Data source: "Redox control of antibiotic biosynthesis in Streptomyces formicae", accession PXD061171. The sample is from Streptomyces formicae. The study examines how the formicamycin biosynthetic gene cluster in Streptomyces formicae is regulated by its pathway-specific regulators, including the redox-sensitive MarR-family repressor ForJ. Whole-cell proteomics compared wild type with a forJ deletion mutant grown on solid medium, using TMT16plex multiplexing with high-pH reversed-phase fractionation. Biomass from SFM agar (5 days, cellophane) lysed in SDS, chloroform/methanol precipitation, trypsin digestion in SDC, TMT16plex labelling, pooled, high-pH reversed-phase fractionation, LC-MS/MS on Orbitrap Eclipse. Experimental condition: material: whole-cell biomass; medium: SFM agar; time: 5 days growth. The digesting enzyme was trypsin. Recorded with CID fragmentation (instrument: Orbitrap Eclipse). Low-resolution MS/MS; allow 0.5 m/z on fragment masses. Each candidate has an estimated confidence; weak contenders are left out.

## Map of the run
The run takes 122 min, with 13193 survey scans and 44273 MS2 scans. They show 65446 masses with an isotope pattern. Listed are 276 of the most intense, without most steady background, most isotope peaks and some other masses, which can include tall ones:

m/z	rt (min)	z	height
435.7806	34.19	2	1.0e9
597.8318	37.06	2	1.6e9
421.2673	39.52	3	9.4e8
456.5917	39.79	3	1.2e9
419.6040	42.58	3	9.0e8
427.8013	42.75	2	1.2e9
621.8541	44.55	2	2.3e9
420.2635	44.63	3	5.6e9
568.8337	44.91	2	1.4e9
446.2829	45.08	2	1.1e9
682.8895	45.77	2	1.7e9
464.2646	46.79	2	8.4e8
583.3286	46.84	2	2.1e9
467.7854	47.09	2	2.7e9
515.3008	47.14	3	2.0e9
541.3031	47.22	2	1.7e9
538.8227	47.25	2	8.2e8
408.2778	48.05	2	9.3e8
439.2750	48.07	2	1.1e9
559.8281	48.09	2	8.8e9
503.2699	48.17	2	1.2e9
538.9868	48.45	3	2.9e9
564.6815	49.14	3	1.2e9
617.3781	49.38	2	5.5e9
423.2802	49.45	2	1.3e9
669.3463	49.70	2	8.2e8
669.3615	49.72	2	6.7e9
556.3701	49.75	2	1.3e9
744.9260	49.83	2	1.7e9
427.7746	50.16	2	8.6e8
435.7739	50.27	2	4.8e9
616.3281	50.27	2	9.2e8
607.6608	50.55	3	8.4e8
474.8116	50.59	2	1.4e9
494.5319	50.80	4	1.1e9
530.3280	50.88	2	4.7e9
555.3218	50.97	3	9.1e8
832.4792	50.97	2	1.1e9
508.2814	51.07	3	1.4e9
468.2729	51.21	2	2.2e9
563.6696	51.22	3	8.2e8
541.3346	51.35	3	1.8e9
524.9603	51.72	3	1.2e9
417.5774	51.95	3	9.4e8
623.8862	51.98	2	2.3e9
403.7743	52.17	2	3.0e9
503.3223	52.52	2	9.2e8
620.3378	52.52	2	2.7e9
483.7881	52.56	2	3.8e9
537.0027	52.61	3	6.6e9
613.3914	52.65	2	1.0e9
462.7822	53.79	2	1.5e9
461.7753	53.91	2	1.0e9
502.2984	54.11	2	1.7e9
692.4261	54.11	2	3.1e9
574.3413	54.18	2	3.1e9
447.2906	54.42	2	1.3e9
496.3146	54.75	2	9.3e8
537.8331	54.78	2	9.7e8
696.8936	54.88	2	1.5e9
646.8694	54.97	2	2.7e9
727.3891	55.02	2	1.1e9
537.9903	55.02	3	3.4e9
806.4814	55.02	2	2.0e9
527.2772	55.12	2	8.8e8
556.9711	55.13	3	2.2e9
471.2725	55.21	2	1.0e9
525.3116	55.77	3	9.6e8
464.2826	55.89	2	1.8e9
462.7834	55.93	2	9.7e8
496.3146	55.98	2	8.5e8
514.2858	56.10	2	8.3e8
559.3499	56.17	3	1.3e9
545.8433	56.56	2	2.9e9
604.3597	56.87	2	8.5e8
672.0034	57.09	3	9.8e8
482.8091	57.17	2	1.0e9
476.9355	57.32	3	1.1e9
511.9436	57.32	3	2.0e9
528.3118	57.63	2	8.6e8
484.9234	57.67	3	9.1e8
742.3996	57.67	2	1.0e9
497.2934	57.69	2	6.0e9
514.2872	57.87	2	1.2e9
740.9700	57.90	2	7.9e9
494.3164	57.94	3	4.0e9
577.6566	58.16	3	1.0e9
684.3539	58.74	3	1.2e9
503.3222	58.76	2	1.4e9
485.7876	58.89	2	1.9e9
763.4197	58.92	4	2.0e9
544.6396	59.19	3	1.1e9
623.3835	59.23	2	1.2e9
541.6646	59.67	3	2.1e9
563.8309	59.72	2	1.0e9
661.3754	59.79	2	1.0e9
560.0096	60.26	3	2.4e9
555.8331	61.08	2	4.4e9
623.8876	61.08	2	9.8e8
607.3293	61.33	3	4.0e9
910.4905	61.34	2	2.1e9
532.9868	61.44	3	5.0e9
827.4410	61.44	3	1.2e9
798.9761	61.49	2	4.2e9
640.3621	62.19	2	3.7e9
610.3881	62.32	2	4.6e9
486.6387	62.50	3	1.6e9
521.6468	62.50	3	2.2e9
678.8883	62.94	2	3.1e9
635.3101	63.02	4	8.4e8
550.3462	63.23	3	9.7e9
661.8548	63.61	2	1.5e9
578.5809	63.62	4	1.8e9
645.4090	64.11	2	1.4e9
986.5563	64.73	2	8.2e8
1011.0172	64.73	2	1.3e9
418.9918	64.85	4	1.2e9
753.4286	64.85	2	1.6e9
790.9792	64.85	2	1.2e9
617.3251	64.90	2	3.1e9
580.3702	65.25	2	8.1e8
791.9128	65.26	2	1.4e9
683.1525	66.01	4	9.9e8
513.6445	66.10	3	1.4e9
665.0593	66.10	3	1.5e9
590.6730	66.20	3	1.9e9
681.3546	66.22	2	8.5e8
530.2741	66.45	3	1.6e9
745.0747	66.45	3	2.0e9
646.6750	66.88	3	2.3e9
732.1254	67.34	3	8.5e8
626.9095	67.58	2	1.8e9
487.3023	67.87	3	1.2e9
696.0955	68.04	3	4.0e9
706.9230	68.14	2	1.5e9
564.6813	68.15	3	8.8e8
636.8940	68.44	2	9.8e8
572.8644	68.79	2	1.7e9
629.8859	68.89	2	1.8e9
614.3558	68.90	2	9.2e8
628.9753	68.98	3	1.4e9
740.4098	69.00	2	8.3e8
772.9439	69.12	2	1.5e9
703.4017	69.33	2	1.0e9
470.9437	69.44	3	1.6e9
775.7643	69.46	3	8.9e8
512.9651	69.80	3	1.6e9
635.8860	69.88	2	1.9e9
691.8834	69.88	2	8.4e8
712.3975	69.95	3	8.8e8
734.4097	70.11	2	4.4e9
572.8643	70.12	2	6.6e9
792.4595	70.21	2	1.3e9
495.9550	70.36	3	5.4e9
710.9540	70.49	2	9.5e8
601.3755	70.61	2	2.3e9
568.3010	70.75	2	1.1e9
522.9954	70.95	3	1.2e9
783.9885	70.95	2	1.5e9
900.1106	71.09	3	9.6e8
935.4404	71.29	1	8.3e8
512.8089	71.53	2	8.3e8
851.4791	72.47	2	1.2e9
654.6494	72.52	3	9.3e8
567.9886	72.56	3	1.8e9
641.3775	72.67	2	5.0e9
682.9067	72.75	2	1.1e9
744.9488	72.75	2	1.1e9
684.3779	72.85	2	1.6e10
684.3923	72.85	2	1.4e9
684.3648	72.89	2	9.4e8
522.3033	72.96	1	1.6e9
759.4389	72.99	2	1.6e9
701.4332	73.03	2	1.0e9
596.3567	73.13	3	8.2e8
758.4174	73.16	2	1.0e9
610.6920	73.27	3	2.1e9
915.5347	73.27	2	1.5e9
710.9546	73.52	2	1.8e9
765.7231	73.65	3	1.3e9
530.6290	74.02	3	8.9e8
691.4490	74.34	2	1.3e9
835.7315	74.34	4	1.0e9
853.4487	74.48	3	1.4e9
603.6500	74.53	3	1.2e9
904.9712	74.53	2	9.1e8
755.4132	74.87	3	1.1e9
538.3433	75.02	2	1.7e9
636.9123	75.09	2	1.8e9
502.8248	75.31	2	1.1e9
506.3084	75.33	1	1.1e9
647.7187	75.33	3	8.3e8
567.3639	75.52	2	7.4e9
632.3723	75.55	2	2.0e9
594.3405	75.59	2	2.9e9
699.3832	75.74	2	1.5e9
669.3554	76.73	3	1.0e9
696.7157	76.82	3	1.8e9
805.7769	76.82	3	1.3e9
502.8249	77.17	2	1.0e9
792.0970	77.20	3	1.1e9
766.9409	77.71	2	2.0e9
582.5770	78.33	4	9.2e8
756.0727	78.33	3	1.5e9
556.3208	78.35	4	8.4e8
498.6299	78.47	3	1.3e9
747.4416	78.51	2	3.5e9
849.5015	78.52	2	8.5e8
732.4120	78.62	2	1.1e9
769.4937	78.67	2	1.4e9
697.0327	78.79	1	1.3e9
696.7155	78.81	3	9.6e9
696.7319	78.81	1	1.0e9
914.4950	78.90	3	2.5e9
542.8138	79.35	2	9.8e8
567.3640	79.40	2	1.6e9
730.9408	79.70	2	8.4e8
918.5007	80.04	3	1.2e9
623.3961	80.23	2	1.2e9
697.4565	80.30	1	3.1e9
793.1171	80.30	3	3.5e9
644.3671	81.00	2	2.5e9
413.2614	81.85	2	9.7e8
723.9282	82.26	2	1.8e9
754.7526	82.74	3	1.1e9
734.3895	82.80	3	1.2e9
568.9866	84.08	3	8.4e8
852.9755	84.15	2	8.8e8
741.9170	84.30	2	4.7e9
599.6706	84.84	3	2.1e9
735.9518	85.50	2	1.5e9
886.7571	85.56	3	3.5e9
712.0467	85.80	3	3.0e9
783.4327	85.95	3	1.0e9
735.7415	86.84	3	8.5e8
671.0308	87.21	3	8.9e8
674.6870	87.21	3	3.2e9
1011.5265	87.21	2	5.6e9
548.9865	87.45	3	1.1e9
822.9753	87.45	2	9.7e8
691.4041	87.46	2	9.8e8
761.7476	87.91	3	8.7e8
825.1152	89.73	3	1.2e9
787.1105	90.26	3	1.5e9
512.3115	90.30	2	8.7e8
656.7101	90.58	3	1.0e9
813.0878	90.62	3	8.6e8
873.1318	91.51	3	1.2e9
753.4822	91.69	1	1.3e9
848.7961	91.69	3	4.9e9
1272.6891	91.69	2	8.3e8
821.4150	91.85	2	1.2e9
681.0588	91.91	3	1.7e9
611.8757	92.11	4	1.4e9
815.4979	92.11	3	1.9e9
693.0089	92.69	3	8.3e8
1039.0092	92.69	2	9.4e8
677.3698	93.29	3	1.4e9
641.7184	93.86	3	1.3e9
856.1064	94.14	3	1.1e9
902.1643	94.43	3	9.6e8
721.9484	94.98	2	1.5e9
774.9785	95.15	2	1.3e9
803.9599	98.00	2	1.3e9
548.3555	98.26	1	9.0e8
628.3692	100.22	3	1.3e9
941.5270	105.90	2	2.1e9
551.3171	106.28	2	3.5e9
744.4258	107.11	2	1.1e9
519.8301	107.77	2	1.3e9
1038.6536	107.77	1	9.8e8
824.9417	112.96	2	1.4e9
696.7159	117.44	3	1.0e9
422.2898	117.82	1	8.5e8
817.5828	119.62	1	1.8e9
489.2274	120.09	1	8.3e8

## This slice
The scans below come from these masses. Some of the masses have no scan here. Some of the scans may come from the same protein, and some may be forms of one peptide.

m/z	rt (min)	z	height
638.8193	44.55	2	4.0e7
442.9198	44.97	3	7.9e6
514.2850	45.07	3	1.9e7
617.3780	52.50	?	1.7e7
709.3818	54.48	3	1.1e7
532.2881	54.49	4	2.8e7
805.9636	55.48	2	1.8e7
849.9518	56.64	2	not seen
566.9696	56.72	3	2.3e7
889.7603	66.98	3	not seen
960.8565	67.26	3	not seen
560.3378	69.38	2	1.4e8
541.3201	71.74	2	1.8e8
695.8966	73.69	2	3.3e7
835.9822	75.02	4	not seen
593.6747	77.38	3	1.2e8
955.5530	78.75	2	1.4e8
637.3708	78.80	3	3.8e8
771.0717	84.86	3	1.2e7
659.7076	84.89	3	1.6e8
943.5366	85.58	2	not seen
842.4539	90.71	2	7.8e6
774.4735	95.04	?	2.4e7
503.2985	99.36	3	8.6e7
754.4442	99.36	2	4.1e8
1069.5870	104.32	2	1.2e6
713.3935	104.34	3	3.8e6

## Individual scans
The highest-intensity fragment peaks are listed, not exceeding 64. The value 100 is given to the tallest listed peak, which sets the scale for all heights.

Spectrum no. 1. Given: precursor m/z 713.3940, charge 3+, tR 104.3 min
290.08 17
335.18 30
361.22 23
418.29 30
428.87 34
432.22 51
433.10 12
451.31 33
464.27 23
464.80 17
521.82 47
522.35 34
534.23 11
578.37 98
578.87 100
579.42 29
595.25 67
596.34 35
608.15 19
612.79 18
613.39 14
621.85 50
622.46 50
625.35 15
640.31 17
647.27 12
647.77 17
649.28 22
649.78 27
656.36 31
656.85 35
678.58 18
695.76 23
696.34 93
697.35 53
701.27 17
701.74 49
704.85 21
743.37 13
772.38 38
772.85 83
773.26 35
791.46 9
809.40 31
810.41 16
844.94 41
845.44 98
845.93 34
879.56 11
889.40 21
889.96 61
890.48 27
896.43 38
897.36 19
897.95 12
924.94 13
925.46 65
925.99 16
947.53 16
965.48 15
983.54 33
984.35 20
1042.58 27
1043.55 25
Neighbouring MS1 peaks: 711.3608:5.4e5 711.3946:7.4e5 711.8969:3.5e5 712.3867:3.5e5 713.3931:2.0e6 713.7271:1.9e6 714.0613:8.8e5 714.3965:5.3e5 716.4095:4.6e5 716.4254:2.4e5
Labelled peaks: 290.08 [y2], 361.22 [y3], 432.22 [y4], 595.25 [y5], 696.34 [y6], 809.40 [y7], 896.43 [y8], 983.54 [y9], 418.29 [b1], 743.37 [b4], 1042.58 [b7], 578.37 [b8^2], 621.85 [b9^2], 772.85 [b12^2], 889.96 [b14^2], 925.46 [b15^2], 965.48 [y9-18], 656.36 [b10-18^2], 844.94 [b13-18^2], 433.10 [y4+i], 697.35 [y6+i], 810.41 [y7+i], 897.36 [y8+i], 984.35 [y9+i]
Proposed peptide: (tmtpro)-LPLDLADLSSLTYAADR
Chance of being right: 99%
From: Oxidoreductase/Short-chain dehydrogenase (KY5_8033c, A0A291QMV2)

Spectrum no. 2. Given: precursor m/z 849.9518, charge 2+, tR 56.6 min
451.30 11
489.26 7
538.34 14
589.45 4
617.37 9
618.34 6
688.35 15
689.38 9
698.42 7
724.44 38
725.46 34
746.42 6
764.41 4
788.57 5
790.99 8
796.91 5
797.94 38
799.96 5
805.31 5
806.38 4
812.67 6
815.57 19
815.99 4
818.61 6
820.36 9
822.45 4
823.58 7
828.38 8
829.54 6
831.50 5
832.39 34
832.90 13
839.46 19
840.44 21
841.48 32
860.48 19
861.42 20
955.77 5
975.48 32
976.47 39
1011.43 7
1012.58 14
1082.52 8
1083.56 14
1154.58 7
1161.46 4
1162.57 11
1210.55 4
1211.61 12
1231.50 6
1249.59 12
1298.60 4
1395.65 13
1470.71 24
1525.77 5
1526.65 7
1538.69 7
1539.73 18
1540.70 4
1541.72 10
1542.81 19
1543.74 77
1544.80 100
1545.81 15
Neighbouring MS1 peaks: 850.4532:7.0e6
Labelled peaks: 451.30 [y1], 538.34 [y2], 724.44 [y3], 839.46 [y4], 1011.43 [y6], 1082.52 [y7], 1210.55 [y9], 489.26 [b2], 617.37 [b4], 688.35 [b5], 860.48 [b7], 975.48 [b8], 1161.46 [b9], 822.45 [y4-17], 589.45 [a4]
Proposed peptide: (tmtpro)-PSGAAGDDWSK(tmtpro)
Chance of being right: 99%
From: Aminopeptidase (KY5_1803c, A0A291Q4Z8)

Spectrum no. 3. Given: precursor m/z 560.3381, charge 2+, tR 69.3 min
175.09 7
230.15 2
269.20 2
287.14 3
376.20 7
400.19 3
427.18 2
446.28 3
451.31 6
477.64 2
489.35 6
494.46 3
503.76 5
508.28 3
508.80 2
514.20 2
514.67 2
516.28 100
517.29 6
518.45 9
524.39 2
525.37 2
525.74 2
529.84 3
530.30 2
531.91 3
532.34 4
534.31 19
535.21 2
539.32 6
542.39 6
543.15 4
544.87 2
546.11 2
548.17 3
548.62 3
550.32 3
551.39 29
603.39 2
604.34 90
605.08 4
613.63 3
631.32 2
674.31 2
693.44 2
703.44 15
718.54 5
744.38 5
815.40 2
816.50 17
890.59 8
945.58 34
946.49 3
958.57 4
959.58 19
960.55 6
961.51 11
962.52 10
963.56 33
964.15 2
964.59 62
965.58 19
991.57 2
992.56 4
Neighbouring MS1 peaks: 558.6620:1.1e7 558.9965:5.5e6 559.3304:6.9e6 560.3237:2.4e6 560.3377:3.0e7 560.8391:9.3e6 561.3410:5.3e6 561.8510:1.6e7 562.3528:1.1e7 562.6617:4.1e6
Labelled peaks: 175.09 [y1], 516.28 [y4], 631.32 [y5], 744.38 [y6], 376.20 [b1], 489.35 [b2], 604.34 [b3], 703.44 [b4], 816.50 [b5], 945.58 [b6], 287.14 [y2-17], 400.19 [y3-17], 551.39 [prec-18^2], 517.29 [y4+i], 946.49 [b6+i]
Proposed peptide: (tmtpro)-ALDVLER
Chance of being right: 99%
From: Hercynine oxygenase (egtB, A0A291QM18)

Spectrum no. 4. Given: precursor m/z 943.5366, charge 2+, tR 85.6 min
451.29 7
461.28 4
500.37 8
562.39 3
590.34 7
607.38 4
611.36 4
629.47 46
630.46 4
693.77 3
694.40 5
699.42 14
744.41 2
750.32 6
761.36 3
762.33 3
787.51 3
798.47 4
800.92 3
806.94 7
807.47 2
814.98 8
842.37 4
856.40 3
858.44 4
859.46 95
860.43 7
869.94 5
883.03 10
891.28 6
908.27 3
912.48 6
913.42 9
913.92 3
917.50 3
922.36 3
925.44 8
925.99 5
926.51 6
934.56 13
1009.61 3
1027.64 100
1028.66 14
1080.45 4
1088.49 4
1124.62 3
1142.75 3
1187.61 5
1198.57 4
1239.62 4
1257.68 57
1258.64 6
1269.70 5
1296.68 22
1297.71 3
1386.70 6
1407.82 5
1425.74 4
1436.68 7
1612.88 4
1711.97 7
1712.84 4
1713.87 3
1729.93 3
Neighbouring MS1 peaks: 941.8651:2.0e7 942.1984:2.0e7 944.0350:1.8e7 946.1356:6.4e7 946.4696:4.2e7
Labelled peaks: 500.37 [y4], 629.47 [y5], 1027.64 [y9], 1296.68 [y12], 1425.74 [y13], 461.28 [b1], 590.34 [b2], 859.46 [b5], 1257.68 [b9], 1386.70 [b10], 1612.88 [b12], 1711.97 [b13], 611.36 [y5-18], 1009.61 [y9-18], 1407.82 [y13-18], 842.37 [b5-17], 1239.62 [b9-18], 562.39 [a2], 934.56 [prec-18^2], 630.46 [y5+i], 860.43 [b5+i], 1028.66 [y9+i], 1258.64 [b9+i], 1297.71 [y12+i], 1712.84 [b13+i]
Proposed peptide: (tmtpro)-REPGDGLLDELIVR
Chance of being right: 99%
From: Putative cytochrome P450 (KY5_6369c, A0A291QIN3)

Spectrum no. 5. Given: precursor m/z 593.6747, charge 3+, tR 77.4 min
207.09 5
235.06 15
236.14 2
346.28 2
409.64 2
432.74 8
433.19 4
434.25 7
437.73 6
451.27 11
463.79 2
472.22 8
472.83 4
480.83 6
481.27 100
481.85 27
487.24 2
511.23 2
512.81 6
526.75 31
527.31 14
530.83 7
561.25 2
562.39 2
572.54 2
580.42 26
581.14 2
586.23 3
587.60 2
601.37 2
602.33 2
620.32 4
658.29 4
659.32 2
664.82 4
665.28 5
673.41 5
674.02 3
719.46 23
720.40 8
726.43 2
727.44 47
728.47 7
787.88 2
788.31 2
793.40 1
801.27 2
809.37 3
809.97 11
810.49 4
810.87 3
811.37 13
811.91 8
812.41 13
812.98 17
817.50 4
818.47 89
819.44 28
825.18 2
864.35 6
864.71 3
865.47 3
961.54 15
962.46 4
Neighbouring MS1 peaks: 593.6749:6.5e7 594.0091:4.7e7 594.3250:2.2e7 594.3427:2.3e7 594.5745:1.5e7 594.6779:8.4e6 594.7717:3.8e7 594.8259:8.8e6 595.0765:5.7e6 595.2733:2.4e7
Labelled peaks: 451.27 [y1], 727.44 [y3], 432.74 [y4^2], 961.54 [y5], 481.27 [y5^2], 530.83 [y6^2], 673.41 [y8^2], 620.32 [b2], 719.46 [b3], 818.47 [b4], 526.75 [b6^2], 472.22 [y5-18^2], 580.42 [y2 or y7^2], 720.40 [b3+i], 728.47 [y3+i], 819.44 [b4+i], 962.46 [y5+i]
Proposed peptide: (tmtpro)-EWVVPHFEK(tmtpro)
Chance of being right: 99%
From: Thymidylate kinase (KY5_5111, A0A291QEJ7)

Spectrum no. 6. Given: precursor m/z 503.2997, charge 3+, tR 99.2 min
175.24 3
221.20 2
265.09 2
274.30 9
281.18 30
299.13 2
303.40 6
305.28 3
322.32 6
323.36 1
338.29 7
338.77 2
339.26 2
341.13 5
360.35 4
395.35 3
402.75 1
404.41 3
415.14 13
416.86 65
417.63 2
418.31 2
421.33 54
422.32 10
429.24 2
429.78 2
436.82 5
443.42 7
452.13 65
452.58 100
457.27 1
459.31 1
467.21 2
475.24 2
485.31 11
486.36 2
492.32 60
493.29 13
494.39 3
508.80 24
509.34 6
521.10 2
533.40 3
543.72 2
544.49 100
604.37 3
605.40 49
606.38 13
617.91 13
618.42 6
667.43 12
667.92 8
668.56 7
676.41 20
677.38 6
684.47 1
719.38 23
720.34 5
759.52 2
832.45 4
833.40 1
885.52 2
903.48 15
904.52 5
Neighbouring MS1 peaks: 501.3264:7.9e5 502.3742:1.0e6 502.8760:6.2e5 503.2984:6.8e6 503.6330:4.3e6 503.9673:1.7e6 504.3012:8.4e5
Labelled peaks: 175.24 [y1], 274.30 [y2], 421.33 [y3], 492.32 [y4], 605.40 [y5], 303.40 [y5^2], 676.41 [y6], 395.35 [y7^2], 533.40 [b2], 604.37 [b3], 719.38 [b4], 832.45 [b5], 416.86 [b5^2], 903.48 [b6], 452.13 [b6^2], 508.80 [b7^2], 544.49 [b8^2], 617.91 [b9^2], 667.43 [b10^2], 422.32 [y3+i], 493.29 [y4+i], 606.38 [y5+i], 677.38 [y6+i], 720.34 [b4+i], 833.40 [b5+i]
Proposed peptide: (tmtpro)-EVADLALAFVR
Chance of being right: 99%
From: AB hydrolase-1 domain-containing protein (KY5_7690c, A0A291QMC4)

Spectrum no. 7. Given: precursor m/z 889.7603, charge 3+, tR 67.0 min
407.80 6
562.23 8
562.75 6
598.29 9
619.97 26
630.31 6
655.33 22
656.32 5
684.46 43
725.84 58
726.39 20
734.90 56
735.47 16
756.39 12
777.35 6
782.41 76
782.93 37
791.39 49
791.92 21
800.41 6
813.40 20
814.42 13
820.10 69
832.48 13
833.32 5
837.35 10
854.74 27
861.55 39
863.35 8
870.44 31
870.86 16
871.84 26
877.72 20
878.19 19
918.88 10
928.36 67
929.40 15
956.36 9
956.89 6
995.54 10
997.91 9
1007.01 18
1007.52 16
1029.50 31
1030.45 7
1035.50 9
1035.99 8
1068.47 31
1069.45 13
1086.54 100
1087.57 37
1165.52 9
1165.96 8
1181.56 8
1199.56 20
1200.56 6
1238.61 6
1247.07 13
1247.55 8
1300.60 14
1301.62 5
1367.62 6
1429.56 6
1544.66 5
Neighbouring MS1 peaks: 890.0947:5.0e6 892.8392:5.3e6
Labelled peaks: 598.29 [y4], 655.33 [y5], 756.39 [y6], 813.40 [y7], 928.36 [y8], 1029.50 [y9], 1086.54 [y10], 1199.56 [y11], 1300.60 [y12], 1429.56 [y13], 1544.66 [y14], 837.35 [y15^2], 832.48 [b5], 995.54 [b6], 562.23 [b7^2], 1238.61 [b8], 619.97 [b8^2], 1367.62 [b9], 684.46 [b9^2], 734.90 [b10^2], 791.39 [b11^2], 820.10 [b12^2], 870.44 [b13^2], 956.36 [b15^2], 1007.01 [b16^2], 1035.50 [b17^2], 1165.52 [b19^2], 1247.07 [b20^2], 1181.56 [y11-18], 725.84 [b10-18^2], 782.41 [b11-18^2], 861.55 [b13-18^2], 997.91 [b16-18^2], 918.88 [y16^2 or b14-18^2], 656.32 [y5+i], 833.32 [b5+i], 929.40 [y8+i], 1030.45 [y9+i], 1087.57 [y10+i], 1200.56 [y11+i], 1301.62 [y12+i]
Proposed peptide: (tmtpro)-HGFSVYQDETLGTN(deam)GTGPYYR
Chance of being right: 98%
From: Aminopeptidase (KY5_1803c, A0A291Q4Z8)

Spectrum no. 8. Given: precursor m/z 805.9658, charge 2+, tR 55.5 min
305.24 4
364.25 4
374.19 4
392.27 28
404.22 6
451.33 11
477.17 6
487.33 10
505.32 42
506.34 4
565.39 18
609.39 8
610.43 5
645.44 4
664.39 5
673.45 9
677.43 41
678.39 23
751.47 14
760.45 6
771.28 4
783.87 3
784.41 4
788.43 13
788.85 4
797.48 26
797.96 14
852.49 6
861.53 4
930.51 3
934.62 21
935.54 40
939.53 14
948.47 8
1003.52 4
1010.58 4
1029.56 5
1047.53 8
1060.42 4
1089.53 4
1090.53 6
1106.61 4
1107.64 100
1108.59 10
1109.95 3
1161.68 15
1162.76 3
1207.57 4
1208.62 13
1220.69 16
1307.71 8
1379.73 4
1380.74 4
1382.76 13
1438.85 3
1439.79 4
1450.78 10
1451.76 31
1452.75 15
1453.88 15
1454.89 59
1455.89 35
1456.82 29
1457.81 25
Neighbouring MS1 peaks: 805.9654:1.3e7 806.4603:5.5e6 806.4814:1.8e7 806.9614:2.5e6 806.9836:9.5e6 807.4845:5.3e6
Labelled peaks: 451.33 [y1], 609.39 [y3], 934.62 [y6], 1106.61 [y8], 1207.57 [y9], 404.22 [b1], 505.32 [b2], 677.43 [b4], 487.33 [b2-18], 506.34 [b2+i], 678.39 [b4+i]
Proposed peptide: (tmtpro)-VTGDPVESAK(tmtpro)
Chance of being right: 98%
From: Large ribosomal subunit protein uL10 (rplJ, A0A291QDV6)

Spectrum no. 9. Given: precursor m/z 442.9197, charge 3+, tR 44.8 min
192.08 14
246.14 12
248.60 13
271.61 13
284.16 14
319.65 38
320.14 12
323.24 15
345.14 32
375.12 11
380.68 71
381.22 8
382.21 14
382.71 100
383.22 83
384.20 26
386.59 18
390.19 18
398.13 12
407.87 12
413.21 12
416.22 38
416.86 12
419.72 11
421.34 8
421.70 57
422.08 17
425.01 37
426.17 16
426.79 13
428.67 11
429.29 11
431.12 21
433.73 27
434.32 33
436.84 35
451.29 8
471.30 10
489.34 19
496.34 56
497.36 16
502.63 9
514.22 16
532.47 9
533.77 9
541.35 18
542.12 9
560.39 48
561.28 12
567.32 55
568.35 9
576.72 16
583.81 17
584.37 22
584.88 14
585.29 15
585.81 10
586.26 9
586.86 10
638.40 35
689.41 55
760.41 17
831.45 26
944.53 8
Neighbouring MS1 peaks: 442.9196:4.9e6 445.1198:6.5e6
Labelled peaks: 246.14 [y2], 383.22 [y3], 496.34 [y4], 567.32 [y5], 284.16 [y5^2], 638.40 [y6], 319.65 [y6^2], 419.72 [y8^2], 489.34 [b2], 560.39 [b3], 689.41 [b4], 760.41 [b5], 380.68 [b5^2], 831.45 [b6], 416.22 [b6^2], 944.53 [b7], 541.35 [b8^2], 471.30 [b2-18], 532.47 [b8-18^2 or a3], 497.36 [y4+i], 561.28 [b3+i], 568.35 [y5+i]
Proposed peptide: (tmtpro)-PSAEAALHAR
Chance of being right: 99%
From: Multifunctional fusion protein (mtnB, A0A291Q4R2)

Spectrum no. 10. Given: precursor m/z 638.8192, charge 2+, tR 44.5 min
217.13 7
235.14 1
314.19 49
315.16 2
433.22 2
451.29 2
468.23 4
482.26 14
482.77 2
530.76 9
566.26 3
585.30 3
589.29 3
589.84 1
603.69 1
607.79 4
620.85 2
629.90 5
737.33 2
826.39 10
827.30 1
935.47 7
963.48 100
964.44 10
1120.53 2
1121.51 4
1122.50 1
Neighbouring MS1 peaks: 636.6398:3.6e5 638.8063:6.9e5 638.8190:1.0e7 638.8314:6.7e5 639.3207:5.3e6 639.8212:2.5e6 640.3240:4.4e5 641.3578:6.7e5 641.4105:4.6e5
Labelled peaks: 217.13 [y2], 314.19 [y3], 451.29 [y4], 566.26 [b2], 826.39 [b4], 963.48 [b5], 482.26 [b5^2], 530.76 [b6^2], 433.22 [y4-18], 935.47 [a5], 629.90 [prec-18^2], 827.30 [b4+i], 964.44 [b5+i]
Proposed peptide: (tmtpro)-TC(cam)PYHPPT
Chance of being right: 99%
From: Putative cytochrome P450 (KY5_6369c, A0A291QIN3)

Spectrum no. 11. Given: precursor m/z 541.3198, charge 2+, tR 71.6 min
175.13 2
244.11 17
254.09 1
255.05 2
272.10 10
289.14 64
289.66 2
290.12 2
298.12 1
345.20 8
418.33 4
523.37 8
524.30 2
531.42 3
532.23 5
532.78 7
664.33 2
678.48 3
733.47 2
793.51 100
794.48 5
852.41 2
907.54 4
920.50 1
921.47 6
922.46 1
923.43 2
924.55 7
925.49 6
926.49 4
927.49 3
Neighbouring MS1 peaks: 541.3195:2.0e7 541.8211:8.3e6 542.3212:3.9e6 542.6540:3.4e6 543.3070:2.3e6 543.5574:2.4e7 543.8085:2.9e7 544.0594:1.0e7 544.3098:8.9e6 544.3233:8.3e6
Labelled peaks: 175.13 [y1], 289.14 [y3], 664.33 [y6], 418.33 [b1], 531.42 [b2], 678.48 [b3], 793.51 [b4], 907.54 [b6], 272.10 [y3-17], 794.48 [b4+i]
Proposed peptide: (tmtpro)-LLFDGGR
Chance of being right: 95%
From: NUDIX domain-containing protein (J4032_20695, A0ABY3WST6)

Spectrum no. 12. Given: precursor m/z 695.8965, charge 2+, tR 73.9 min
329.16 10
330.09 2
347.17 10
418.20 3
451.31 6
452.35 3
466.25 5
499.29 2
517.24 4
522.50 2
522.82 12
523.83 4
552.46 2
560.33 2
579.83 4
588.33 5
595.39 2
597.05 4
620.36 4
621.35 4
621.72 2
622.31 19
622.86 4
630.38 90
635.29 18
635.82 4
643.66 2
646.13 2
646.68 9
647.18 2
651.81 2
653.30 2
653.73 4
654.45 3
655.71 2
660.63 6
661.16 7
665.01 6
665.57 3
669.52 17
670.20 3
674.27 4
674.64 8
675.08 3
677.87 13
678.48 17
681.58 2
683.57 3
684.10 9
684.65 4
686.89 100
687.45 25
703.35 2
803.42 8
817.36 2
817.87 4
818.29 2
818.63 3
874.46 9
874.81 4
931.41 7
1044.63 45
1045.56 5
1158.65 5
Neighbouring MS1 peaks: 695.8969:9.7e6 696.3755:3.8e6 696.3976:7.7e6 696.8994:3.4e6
Labelled peaks: 347.17 [y3], 517.24 [y5], 588.33 [y6], 418.20 [b1], 560.33 [b3], 803.42 [b5], 874.46 [b6], 931.41 [b7], 1044.63 [b8], 1158.65 [b9], 329.16 [y3-18], 499.29 [y5-18], 686.89 [prec-18^2], 1045.56 [b8+i]
Proposed peptide: (tmtpro)-IAANEAGINTL
Chance of being right: 99%
From: Large ribosomal subunit protein uL10 (rplJ, A0A291QDV6)

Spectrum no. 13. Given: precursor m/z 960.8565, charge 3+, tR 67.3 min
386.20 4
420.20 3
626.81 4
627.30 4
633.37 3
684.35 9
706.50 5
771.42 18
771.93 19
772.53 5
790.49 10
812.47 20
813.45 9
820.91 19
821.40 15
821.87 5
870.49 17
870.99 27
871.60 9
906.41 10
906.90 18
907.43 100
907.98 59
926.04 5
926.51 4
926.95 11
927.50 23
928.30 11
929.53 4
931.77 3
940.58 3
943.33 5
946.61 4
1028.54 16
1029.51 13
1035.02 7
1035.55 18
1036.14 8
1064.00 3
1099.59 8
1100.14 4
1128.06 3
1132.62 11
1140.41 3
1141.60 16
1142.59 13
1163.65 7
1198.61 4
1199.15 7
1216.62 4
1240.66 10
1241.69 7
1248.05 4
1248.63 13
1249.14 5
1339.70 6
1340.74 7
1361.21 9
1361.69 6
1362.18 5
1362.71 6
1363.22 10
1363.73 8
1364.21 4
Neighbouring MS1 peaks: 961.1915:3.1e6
Labelled peaks: 386.20 [y4], 627.30 [y7], 684.35 [y8], 812.47 [y10], 927.50 [y11], 1028.54 [y12], 1141.60 [y13], 1240.66 [y14], 420.20 [b1], 820.91 [b10^2], 870.49 [b11^2], 926.95 [b12^2], 1035.55 [b14^2], 1099.59 [b16^2], 1198.61 [b19^2], 1248.63 [b20^2], 771.42 [y17^2 or b9^2], 813.45 [y10+i], 1029.51 [y12+i], 1142.59 [y13+i], 1241.69 [y14+i]
Proposed peptide: (tmtpro)-DK(tmtpro)GELTSSDVVLTDGAGAAVGPGR
Chance of being right: 99%
From: Multifunctional fusion protein (mtnB, A0A291Q4R2)

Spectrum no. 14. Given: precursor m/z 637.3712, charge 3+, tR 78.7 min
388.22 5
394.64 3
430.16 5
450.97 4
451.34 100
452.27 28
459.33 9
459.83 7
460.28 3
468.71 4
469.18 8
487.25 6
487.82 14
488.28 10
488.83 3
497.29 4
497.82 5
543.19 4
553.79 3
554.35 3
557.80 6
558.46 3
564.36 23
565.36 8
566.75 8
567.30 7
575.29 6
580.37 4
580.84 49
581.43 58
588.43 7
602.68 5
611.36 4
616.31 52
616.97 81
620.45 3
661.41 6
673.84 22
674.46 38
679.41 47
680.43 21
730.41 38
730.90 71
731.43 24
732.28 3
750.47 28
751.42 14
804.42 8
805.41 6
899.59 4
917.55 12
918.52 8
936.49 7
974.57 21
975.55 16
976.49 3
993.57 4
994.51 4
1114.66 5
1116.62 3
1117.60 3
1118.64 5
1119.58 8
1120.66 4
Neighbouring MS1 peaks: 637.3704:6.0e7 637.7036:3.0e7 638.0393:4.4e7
Labelled peaks: 451.34 [y1], 564.36 [y2], 679.41 [y3], 750.47 [y4], 936.49 [y5], 993.57 [y6], 497.29 [y6^2], 553.79 [y7^2], 575.29 [b3], 804.42 [b5], 917.55 [b6], 459.33 [b6^2], 974.57 [b7], 487.82 [b7^2], 580.84 [b8^2], 616.31 [b9^2], 673.84 [b10^2], 730.41 [b11^2], 661.41 [y3-18], 487.25 [b2-17], 452.27 [y1+i], 565.36 [y2+i], 680.43 [y3+i], 751.42 [y4+i], 975.55 [b7+i]
Proposed peptide: (tmtpro)-QAATQLGWADLK(tmtpro)
Chance of being right: 99%
From: Aminopeptidase (KY5_1803c, A0A291Q4Z8)

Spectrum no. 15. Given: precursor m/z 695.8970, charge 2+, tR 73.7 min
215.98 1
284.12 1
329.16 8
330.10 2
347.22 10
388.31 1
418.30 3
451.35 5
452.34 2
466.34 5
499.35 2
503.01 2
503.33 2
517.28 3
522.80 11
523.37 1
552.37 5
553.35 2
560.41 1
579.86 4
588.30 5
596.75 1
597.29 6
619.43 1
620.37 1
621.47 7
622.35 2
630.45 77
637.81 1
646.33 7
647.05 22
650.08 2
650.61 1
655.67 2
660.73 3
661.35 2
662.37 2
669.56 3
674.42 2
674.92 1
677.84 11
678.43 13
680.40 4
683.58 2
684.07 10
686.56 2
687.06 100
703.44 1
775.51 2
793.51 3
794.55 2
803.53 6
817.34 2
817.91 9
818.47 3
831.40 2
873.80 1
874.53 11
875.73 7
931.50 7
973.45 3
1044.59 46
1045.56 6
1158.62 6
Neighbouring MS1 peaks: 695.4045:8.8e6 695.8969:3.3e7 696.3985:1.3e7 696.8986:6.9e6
Same precursor as scan 12 and at about the same time. The peaks in common include that scan's b5, b6, b7, b8, b9, y3, y5 and y6.
Labelled peaks: 347.22 [y3], 517.28 [y5], 588.30 [y6], 973.45 [y10], 418.30 [b1], 560.41 [b3], 674.42 [b4], 803.53 [b5], 874.53 [b6], 931.50 [b7], 1044.59 [b8], 1158.62 [b9], 329.16 [y3-18], 646.33 [a4], 775.51 [a5], 687.06 [prec-18^2], 1045.56 [b8+i]
Proposed peptide: (tmtpro)-IAANEAGINTL
Chance of being right: 99%
From: Large ribosomal subunit protein uL10 (rplJ, A0A291QDV6)

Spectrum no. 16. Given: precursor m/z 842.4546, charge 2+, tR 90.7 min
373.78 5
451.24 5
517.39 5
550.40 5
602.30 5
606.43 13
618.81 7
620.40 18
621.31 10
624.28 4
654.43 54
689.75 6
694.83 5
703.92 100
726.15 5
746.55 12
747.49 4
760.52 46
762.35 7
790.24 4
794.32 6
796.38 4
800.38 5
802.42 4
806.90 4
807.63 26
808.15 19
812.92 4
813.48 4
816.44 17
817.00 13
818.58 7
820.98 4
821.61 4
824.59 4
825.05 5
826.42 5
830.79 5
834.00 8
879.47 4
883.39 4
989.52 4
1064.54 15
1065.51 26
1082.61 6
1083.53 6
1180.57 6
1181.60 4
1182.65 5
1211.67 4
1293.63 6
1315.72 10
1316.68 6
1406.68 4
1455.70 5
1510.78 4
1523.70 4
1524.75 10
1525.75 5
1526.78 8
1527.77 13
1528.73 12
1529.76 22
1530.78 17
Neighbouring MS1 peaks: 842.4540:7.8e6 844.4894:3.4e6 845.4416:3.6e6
Labelled peaks: 1064.54 [y8], 620.40 [b3], 1082.61 [b6]
Proposed peptide: (tmtpro)-SLDWFEVTQVR
Chance of being right: 90%
From: Dodecin (COG3360) Flavin-binding (KY5_7463c, A0A291QL89)

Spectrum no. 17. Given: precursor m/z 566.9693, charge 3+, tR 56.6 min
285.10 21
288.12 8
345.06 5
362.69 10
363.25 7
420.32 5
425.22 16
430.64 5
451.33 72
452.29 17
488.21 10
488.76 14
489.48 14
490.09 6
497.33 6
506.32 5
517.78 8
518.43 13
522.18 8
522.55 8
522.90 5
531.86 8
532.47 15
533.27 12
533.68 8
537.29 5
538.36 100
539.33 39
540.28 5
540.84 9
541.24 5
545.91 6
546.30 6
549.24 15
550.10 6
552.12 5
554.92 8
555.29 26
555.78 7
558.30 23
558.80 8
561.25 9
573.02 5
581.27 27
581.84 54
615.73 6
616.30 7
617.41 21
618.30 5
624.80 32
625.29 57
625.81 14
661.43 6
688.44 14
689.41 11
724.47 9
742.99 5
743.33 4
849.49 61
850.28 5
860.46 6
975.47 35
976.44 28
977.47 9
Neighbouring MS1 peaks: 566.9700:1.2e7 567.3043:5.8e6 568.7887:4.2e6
Same neutral mass as scan 2, at another charge and at about the same time. The peaks in common include scan 2's b4, b5, b7, b8, y1, y2 and y3.
Labelled peaks: 451.33 [y1], 538.36 [y2], 724.47 [y3], 420.32 [y4^2], 506.32 [y6^2], 546.30 [b3], 617.41 [b4], 688.44 [b5], 860.46 [b7], 975.47 [b8], 488.21 [b8^2], 581.27 [b9^2], 625.29 [b10^2], 518.43 [a3], 561.25 [prec-18^3], 452.29 [y1+i], 539.33 [y2+i], 618.30 [b4+i]
Proposed peptide: (tmtpro)-PSGAAGDDWSK(tmtpro)
Chance of being right: 99%
From: Aminopeptidase (KY5_1803c, A0A291Q4Z8)

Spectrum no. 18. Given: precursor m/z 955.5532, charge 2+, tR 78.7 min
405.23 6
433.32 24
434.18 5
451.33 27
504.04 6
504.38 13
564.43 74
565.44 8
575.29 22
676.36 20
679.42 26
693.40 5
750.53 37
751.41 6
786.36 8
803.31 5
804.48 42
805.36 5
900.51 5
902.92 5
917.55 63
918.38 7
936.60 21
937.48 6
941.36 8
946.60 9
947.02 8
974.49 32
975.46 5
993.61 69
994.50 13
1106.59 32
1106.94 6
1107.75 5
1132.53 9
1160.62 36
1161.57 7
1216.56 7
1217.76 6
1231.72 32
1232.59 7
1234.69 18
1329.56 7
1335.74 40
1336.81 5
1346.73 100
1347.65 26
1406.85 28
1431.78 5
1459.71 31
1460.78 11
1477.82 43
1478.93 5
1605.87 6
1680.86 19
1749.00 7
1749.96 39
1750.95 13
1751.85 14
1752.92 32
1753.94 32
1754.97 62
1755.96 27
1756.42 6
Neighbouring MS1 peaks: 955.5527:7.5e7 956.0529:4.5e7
The same neutral mass as scan 14, in a different charge state and at about the same time. The peaks in common include that scan's b6, b7, y1, y2, y3, y4, y5 and y6.
Labelled peaks: 451.33 [y1], 564.43 [y2], 679.42 [y3], 750.53 [y4], 936.60 [y5], 993.61 [y6], 1106.59 [y7], 1234.69 [y8], 1335.74 [y9], 1406.85 [y10], 1477.82 [y11], 433.32 [b1], 504.38 [b2], 575.29 [b3], 676.36 [b4], 804.48 [b5], 917.55 [b6], 974.49 [b7], 1160.62 [b8], 1231.72 [b9], 1346.73 [b10], 1459.71 [b11], 786.36 [b5-18], 900.51 [b6-17], 1329.56 [b10-17], 405.23 [a1], 1431.78 [a11], 434.18 [b1+i], 565.44 [y2+i], 751.41 [y4+i], 805.36 [b5+i], 918.38 [b6+i], 937.48 [y5+i], 975.46 [b7+i], 994.50 [y6+i], 1161.57 [b8+i], 1232.59 [b9+i], 1336.81 [y9+i], 1347.65 [b10+i], 1478.93 [y11+i]
Proposed peptide: (tmtpro)-QAATQLGWADLK(tmtpro)
Chance of being right: 99%
From: Aminopeptidase (KY5_1803c, A0A291Q4Z8)

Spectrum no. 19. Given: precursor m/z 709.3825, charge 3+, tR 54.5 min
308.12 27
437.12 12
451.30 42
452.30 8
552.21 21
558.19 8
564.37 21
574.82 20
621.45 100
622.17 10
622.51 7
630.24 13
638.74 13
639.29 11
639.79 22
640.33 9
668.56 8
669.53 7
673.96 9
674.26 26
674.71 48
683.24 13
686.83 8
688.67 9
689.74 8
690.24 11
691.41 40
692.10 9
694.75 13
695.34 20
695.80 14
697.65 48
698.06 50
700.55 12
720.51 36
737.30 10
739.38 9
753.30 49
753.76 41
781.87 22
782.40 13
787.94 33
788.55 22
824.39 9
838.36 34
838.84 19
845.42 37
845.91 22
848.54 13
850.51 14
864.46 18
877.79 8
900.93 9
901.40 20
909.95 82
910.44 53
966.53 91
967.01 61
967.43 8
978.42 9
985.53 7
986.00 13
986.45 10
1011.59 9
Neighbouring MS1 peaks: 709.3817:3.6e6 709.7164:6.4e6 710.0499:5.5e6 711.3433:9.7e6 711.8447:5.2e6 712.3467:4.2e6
Labelled peaks: 451.30 [y1], 564.37 [y2], 621.45 [y3], 720.51 [y4], 848.54 [y5], 1011.59 [y6], 574.82 [y7^2], 787.94 [y11^2], 845.42 [y12^2], 909.95 [y13^2], 966.53 [y14^2], 308.12 [b3], 437.12 [b4], 552.21 [b5], 737.30 [b7], 850.51 [b8], 978.42 [b9], 639.79 [b11^2], 753.30 [b13^2], 781.87 [b14^2], 838.36 [b15^2], 452.30 [y1+i]
Proposed peptide: GHIEDGQIQHYQVGLK(tmtpro)
Chance of being right: 99%
From: Dodecin (COG3360) Flavin-binding (KY5_7463c, A0A291QL89)

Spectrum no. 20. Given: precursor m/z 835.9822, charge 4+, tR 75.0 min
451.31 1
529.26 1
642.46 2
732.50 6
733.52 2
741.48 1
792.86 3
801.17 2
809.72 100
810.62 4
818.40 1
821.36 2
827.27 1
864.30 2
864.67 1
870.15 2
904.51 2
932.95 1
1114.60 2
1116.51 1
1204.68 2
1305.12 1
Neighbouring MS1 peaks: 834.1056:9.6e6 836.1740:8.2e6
Labelled peaks: nothing assigned
Proposed peptide: none found

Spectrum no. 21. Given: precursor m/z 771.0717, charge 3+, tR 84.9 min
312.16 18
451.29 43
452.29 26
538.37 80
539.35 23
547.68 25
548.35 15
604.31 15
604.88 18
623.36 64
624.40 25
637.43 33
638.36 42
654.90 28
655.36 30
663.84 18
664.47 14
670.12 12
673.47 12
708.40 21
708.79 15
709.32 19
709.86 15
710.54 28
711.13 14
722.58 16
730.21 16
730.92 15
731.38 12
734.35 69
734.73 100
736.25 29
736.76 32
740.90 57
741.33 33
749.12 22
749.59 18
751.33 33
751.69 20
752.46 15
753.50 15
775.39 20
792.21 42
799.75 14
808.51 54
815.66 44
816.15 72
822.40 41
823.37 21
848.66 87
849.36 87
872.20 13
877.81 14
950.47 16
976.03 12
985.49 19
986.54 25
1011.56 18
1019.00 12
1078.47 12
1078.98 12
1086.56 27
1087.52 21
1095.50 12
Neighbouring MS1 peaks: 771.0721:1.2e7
Labelled peaks: 312.16 [y2], 623.36 [y5], 751.33 [y6], 822.40 [y7], 985.49 [y8], 1086.56 [y9], 638.36 [b3], 1011.56 [b6], 663.84 [b9^2], 604.31 [b8-18^2], 654.90 [b9-18^2], 624.40 [y5+i], 823.37 [y7+i], 1087.52 [y9+i]
Proposed peptide: (tmtpro)-EGFPLYTLTYAQPVDHR
Chance of being right: 99%
From: Aminopeptidase (KY5_1803c, A0A291Q4Z8)

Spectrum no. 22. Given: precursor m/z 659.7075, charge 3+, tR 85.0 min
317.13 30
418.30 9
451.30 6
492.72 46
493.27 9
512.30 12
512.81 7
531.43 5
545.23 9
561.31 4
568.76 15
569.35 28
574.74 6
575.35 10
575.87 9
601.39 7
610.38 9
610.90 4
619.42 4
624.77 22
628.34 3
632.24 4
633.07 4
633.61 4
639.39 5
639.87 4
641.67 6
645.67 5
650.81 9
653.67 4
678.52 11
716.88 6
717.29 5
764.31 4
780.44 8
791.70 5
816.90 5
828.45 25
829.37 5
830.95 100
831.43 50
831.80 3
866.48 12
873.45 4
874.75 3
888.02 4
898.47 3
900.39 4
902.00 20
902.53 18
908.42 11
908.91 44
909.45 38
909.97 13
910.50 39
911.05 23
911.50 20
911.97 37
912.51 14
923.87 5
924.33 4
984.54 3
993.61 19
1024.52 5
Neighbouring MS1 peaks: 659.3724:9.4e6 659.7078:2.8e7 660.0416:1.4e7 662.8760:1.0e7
Labelled peaks: 317.13 [y3], 545.23 [y5], 828.45 [y8], 984.54 [y9], 492.72 [y9^2], 650.81 [y12^2], 780.44 [y14^2], 418.30 [b1], 531.43 [b2], 678.52 [b3], 791.70 [b4], 993.61 [b6], 575.35 [b7^2], 830.95 [b12^2], 866.48 [b13^2], 902.00 [b14^2], 829.37 [y8+i]
Proposed peptide: (tmtpro)-LLFLSDRPGELDAAR
Chance of being right: 99%
From: Multifunctional fusion protein (mtnB, A0A291Q4R2)

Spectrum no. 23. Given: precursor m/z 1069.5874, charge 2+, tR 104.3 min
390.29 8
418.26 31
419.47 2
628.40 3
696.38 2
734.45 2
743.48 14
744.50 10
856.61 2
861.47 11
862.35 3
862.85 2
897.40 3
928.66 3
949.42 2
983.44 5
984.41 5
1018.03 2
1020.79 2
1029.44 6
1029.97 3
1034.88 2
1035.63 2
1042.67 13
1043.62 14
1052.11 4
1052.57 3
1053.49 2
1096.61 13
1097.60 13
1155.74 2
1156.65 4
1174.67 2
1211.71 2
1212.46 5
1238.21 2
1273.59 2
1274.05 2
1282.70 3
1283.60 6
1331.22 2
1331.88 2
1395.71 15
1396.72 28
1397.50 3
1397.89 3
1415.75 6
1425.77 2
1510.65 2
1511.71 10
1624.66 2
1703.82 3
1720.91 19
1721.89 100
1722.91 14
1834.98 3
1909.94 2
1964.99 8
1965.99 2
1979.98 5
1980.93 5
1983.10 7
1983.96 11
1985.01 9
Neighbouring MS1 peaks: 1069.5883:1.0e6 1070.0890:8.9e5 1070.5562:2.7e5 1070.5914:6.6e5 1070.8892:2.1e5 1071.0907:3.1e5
The same neutral mass as scan 1, in a different charge state and at about the same time. Recurring here: that scan's b1, b4, b7, y6 and y9.
Labelled peaks: 696.38 [y6], 983.44 [y9], 1096.61 [y10], 1211.71 [y11], 1282.70 [y12], 1395.71 [y13], 1510.65 [y14], 1720.91 [y16], 418.26 [b1], 628.40 [b3], 743.48 [b4], 856.61 [b5], 1042.67 [b7], 1155.74 [b8], 1703.82 [y16-17], 390.29 [a1]
Proposed peptide: (tmtpro)-LPLDLADLSSLTYAADR
Chance of being right: 99%
From: Oxidoreductase/Short-chain dehydrogenase (KY5_8033c, A0A291QMV2)

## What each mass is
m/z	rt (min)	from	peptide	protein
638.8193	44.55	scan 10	(tmtpro)-TC(cam)PYHPPT	Putative cytochrome P450 (A0A291QIN3)
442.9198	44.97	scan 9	(tmtpro)-PSAEAALHAR	mtnB
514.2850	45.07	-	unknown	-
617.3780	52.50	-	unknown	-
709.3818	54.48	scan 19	GHIEDGQIQHYQVGLK(tmtpro)	Dodecin (COG3360) Flavin-binding (A0A291QL89)
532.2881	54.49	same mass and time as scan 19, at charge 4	GHIEDGQIQHYQVGLK(tmtpro)	Dodecin (COG3360) Flavin-binding (A0A291QL89)
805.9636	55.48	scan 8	(tmtpro)-VTGDPVESAK(tmtpro)	rplJ
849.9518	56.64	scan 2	(tmtpro)-PSGAAGDDWSK(tmtpro)	Aminopeptidase (A0A291Q4Z8)
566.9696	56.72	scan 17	(tmtpro)-PSGAAGDDWSK(tmtpro)	Aminopeptidase (A0A291Q4Z8)
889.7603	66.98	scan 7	(tmtpro)-HGFSVYQDETLGTN(deam)GTGPYYR	Aminopeptidase (A0A291Q4Z8)
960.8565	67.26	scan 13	(tmtpro)-DK(tmtpro)GELTSSDVVLTDGAGAAVGPGR	mtnB
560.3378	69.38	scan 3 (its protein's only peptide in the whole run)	(tmtpro)-ALDVLER	egtB (rests on one peptide)
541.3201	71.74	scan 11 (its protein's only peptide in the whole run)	(tmtpro)-LLFDGGR	NUDIX domain-containing protein (A0ABY3WST6) (rests on one peptide)
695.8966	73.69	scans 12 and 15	(tmtpro)-IAANEAGINTL	rplJ
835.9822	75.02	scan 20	unknown	-
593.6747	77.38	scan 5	(tmtpro)-EWVVPHFEK(tmtpro)	Thymidylate kinase (A0A291QEJ7)
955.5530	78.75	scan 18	(tmtpro)-QAATQLGWADLK(tmtpro)	Aminopeptidase (A0A291Q4Z8)
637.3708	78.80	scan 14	(tmtpro)-QAATQLGWADLK(tmtpro)	Aminopeptidase (A0A291Q4Z8)
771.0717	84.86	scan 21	(tmtpro)-EGFPLYTLTYAQPVDHR	Aminopeptidase (A0A291Q4Z8)
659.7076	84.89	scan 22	(tmtpro)-LLFLSDRPGELDAAR	mtnB
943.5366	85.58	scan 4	(tmtpro)-REPGDGLLDELIVR	Putative cytochrome P450 (A0A291QIN3)
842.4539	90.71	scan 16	(tmtpro)-SLDWFEVTQVR	Dodecin (COG3360) Flavin-binding (A0A291QL89)
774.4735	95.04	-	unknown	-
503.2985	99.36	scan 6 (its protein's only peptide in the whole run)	(tmtpro)-EVADLALAFVR	AB hydrolase-1 domain-containing protein (A0A291QMC4) (rests on one peptide)
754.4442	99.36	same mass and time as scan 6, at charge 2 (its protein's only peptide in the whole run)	(tmtpro)-EVADLALAFVR	AB hydrolase-1 domain-containing protein (A0A291QMC4) (rests on one peptide)
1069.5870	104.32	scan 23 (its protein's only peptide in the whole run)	(tmtpro)-LPLDLADLSSLTYAADR	Oxidoreductase/Short-chain dehydrogenase (A0A291QMV2) (rests on one peptide)
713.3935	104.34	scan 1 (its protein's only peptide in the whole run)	(tmtpro)-LPLDLADLSSLTYAADR	Oxidoreductase/Short-chain dehydrogenase (A0A291QMV2) (rests on one peptide)

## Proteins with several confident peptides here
- Scans 2, 7, 14, 17, 18 and 21: 4 peptides of Aminopeptidase (KY5_1803c, A0A291Q4Z8). These scans cover residues 63-79, 138-148 and 313-345 of its 450 residues.
- Scans 4 and 10: 2 peptides of Putative cytochrome P450 (KY5_6369c, A0A291QIN3). These scans cover residues 12-19 and 199-212 of its 399 residues.
- Scans 8, 12 and 15: 2 peptides of Large ribosomal subunit protein uL10 (rplJ, A0A291QDV6). These scans cover residues 59-69 and 82-91 of its 176 residues.
- Scans 9, 13 and 22: 3 peptides of Multifunctional fusion protein (mtnB, A0A291Q4R2). These scans cover residues 191-205 and 302-335 of its 448 residues.
- Scans 16 and 19: 2 peptides of Dodecin (COG3360) Flavin-binding (KY5_7463c, A0A291QL89). These scans cover residues 36-62 of its 71 residues.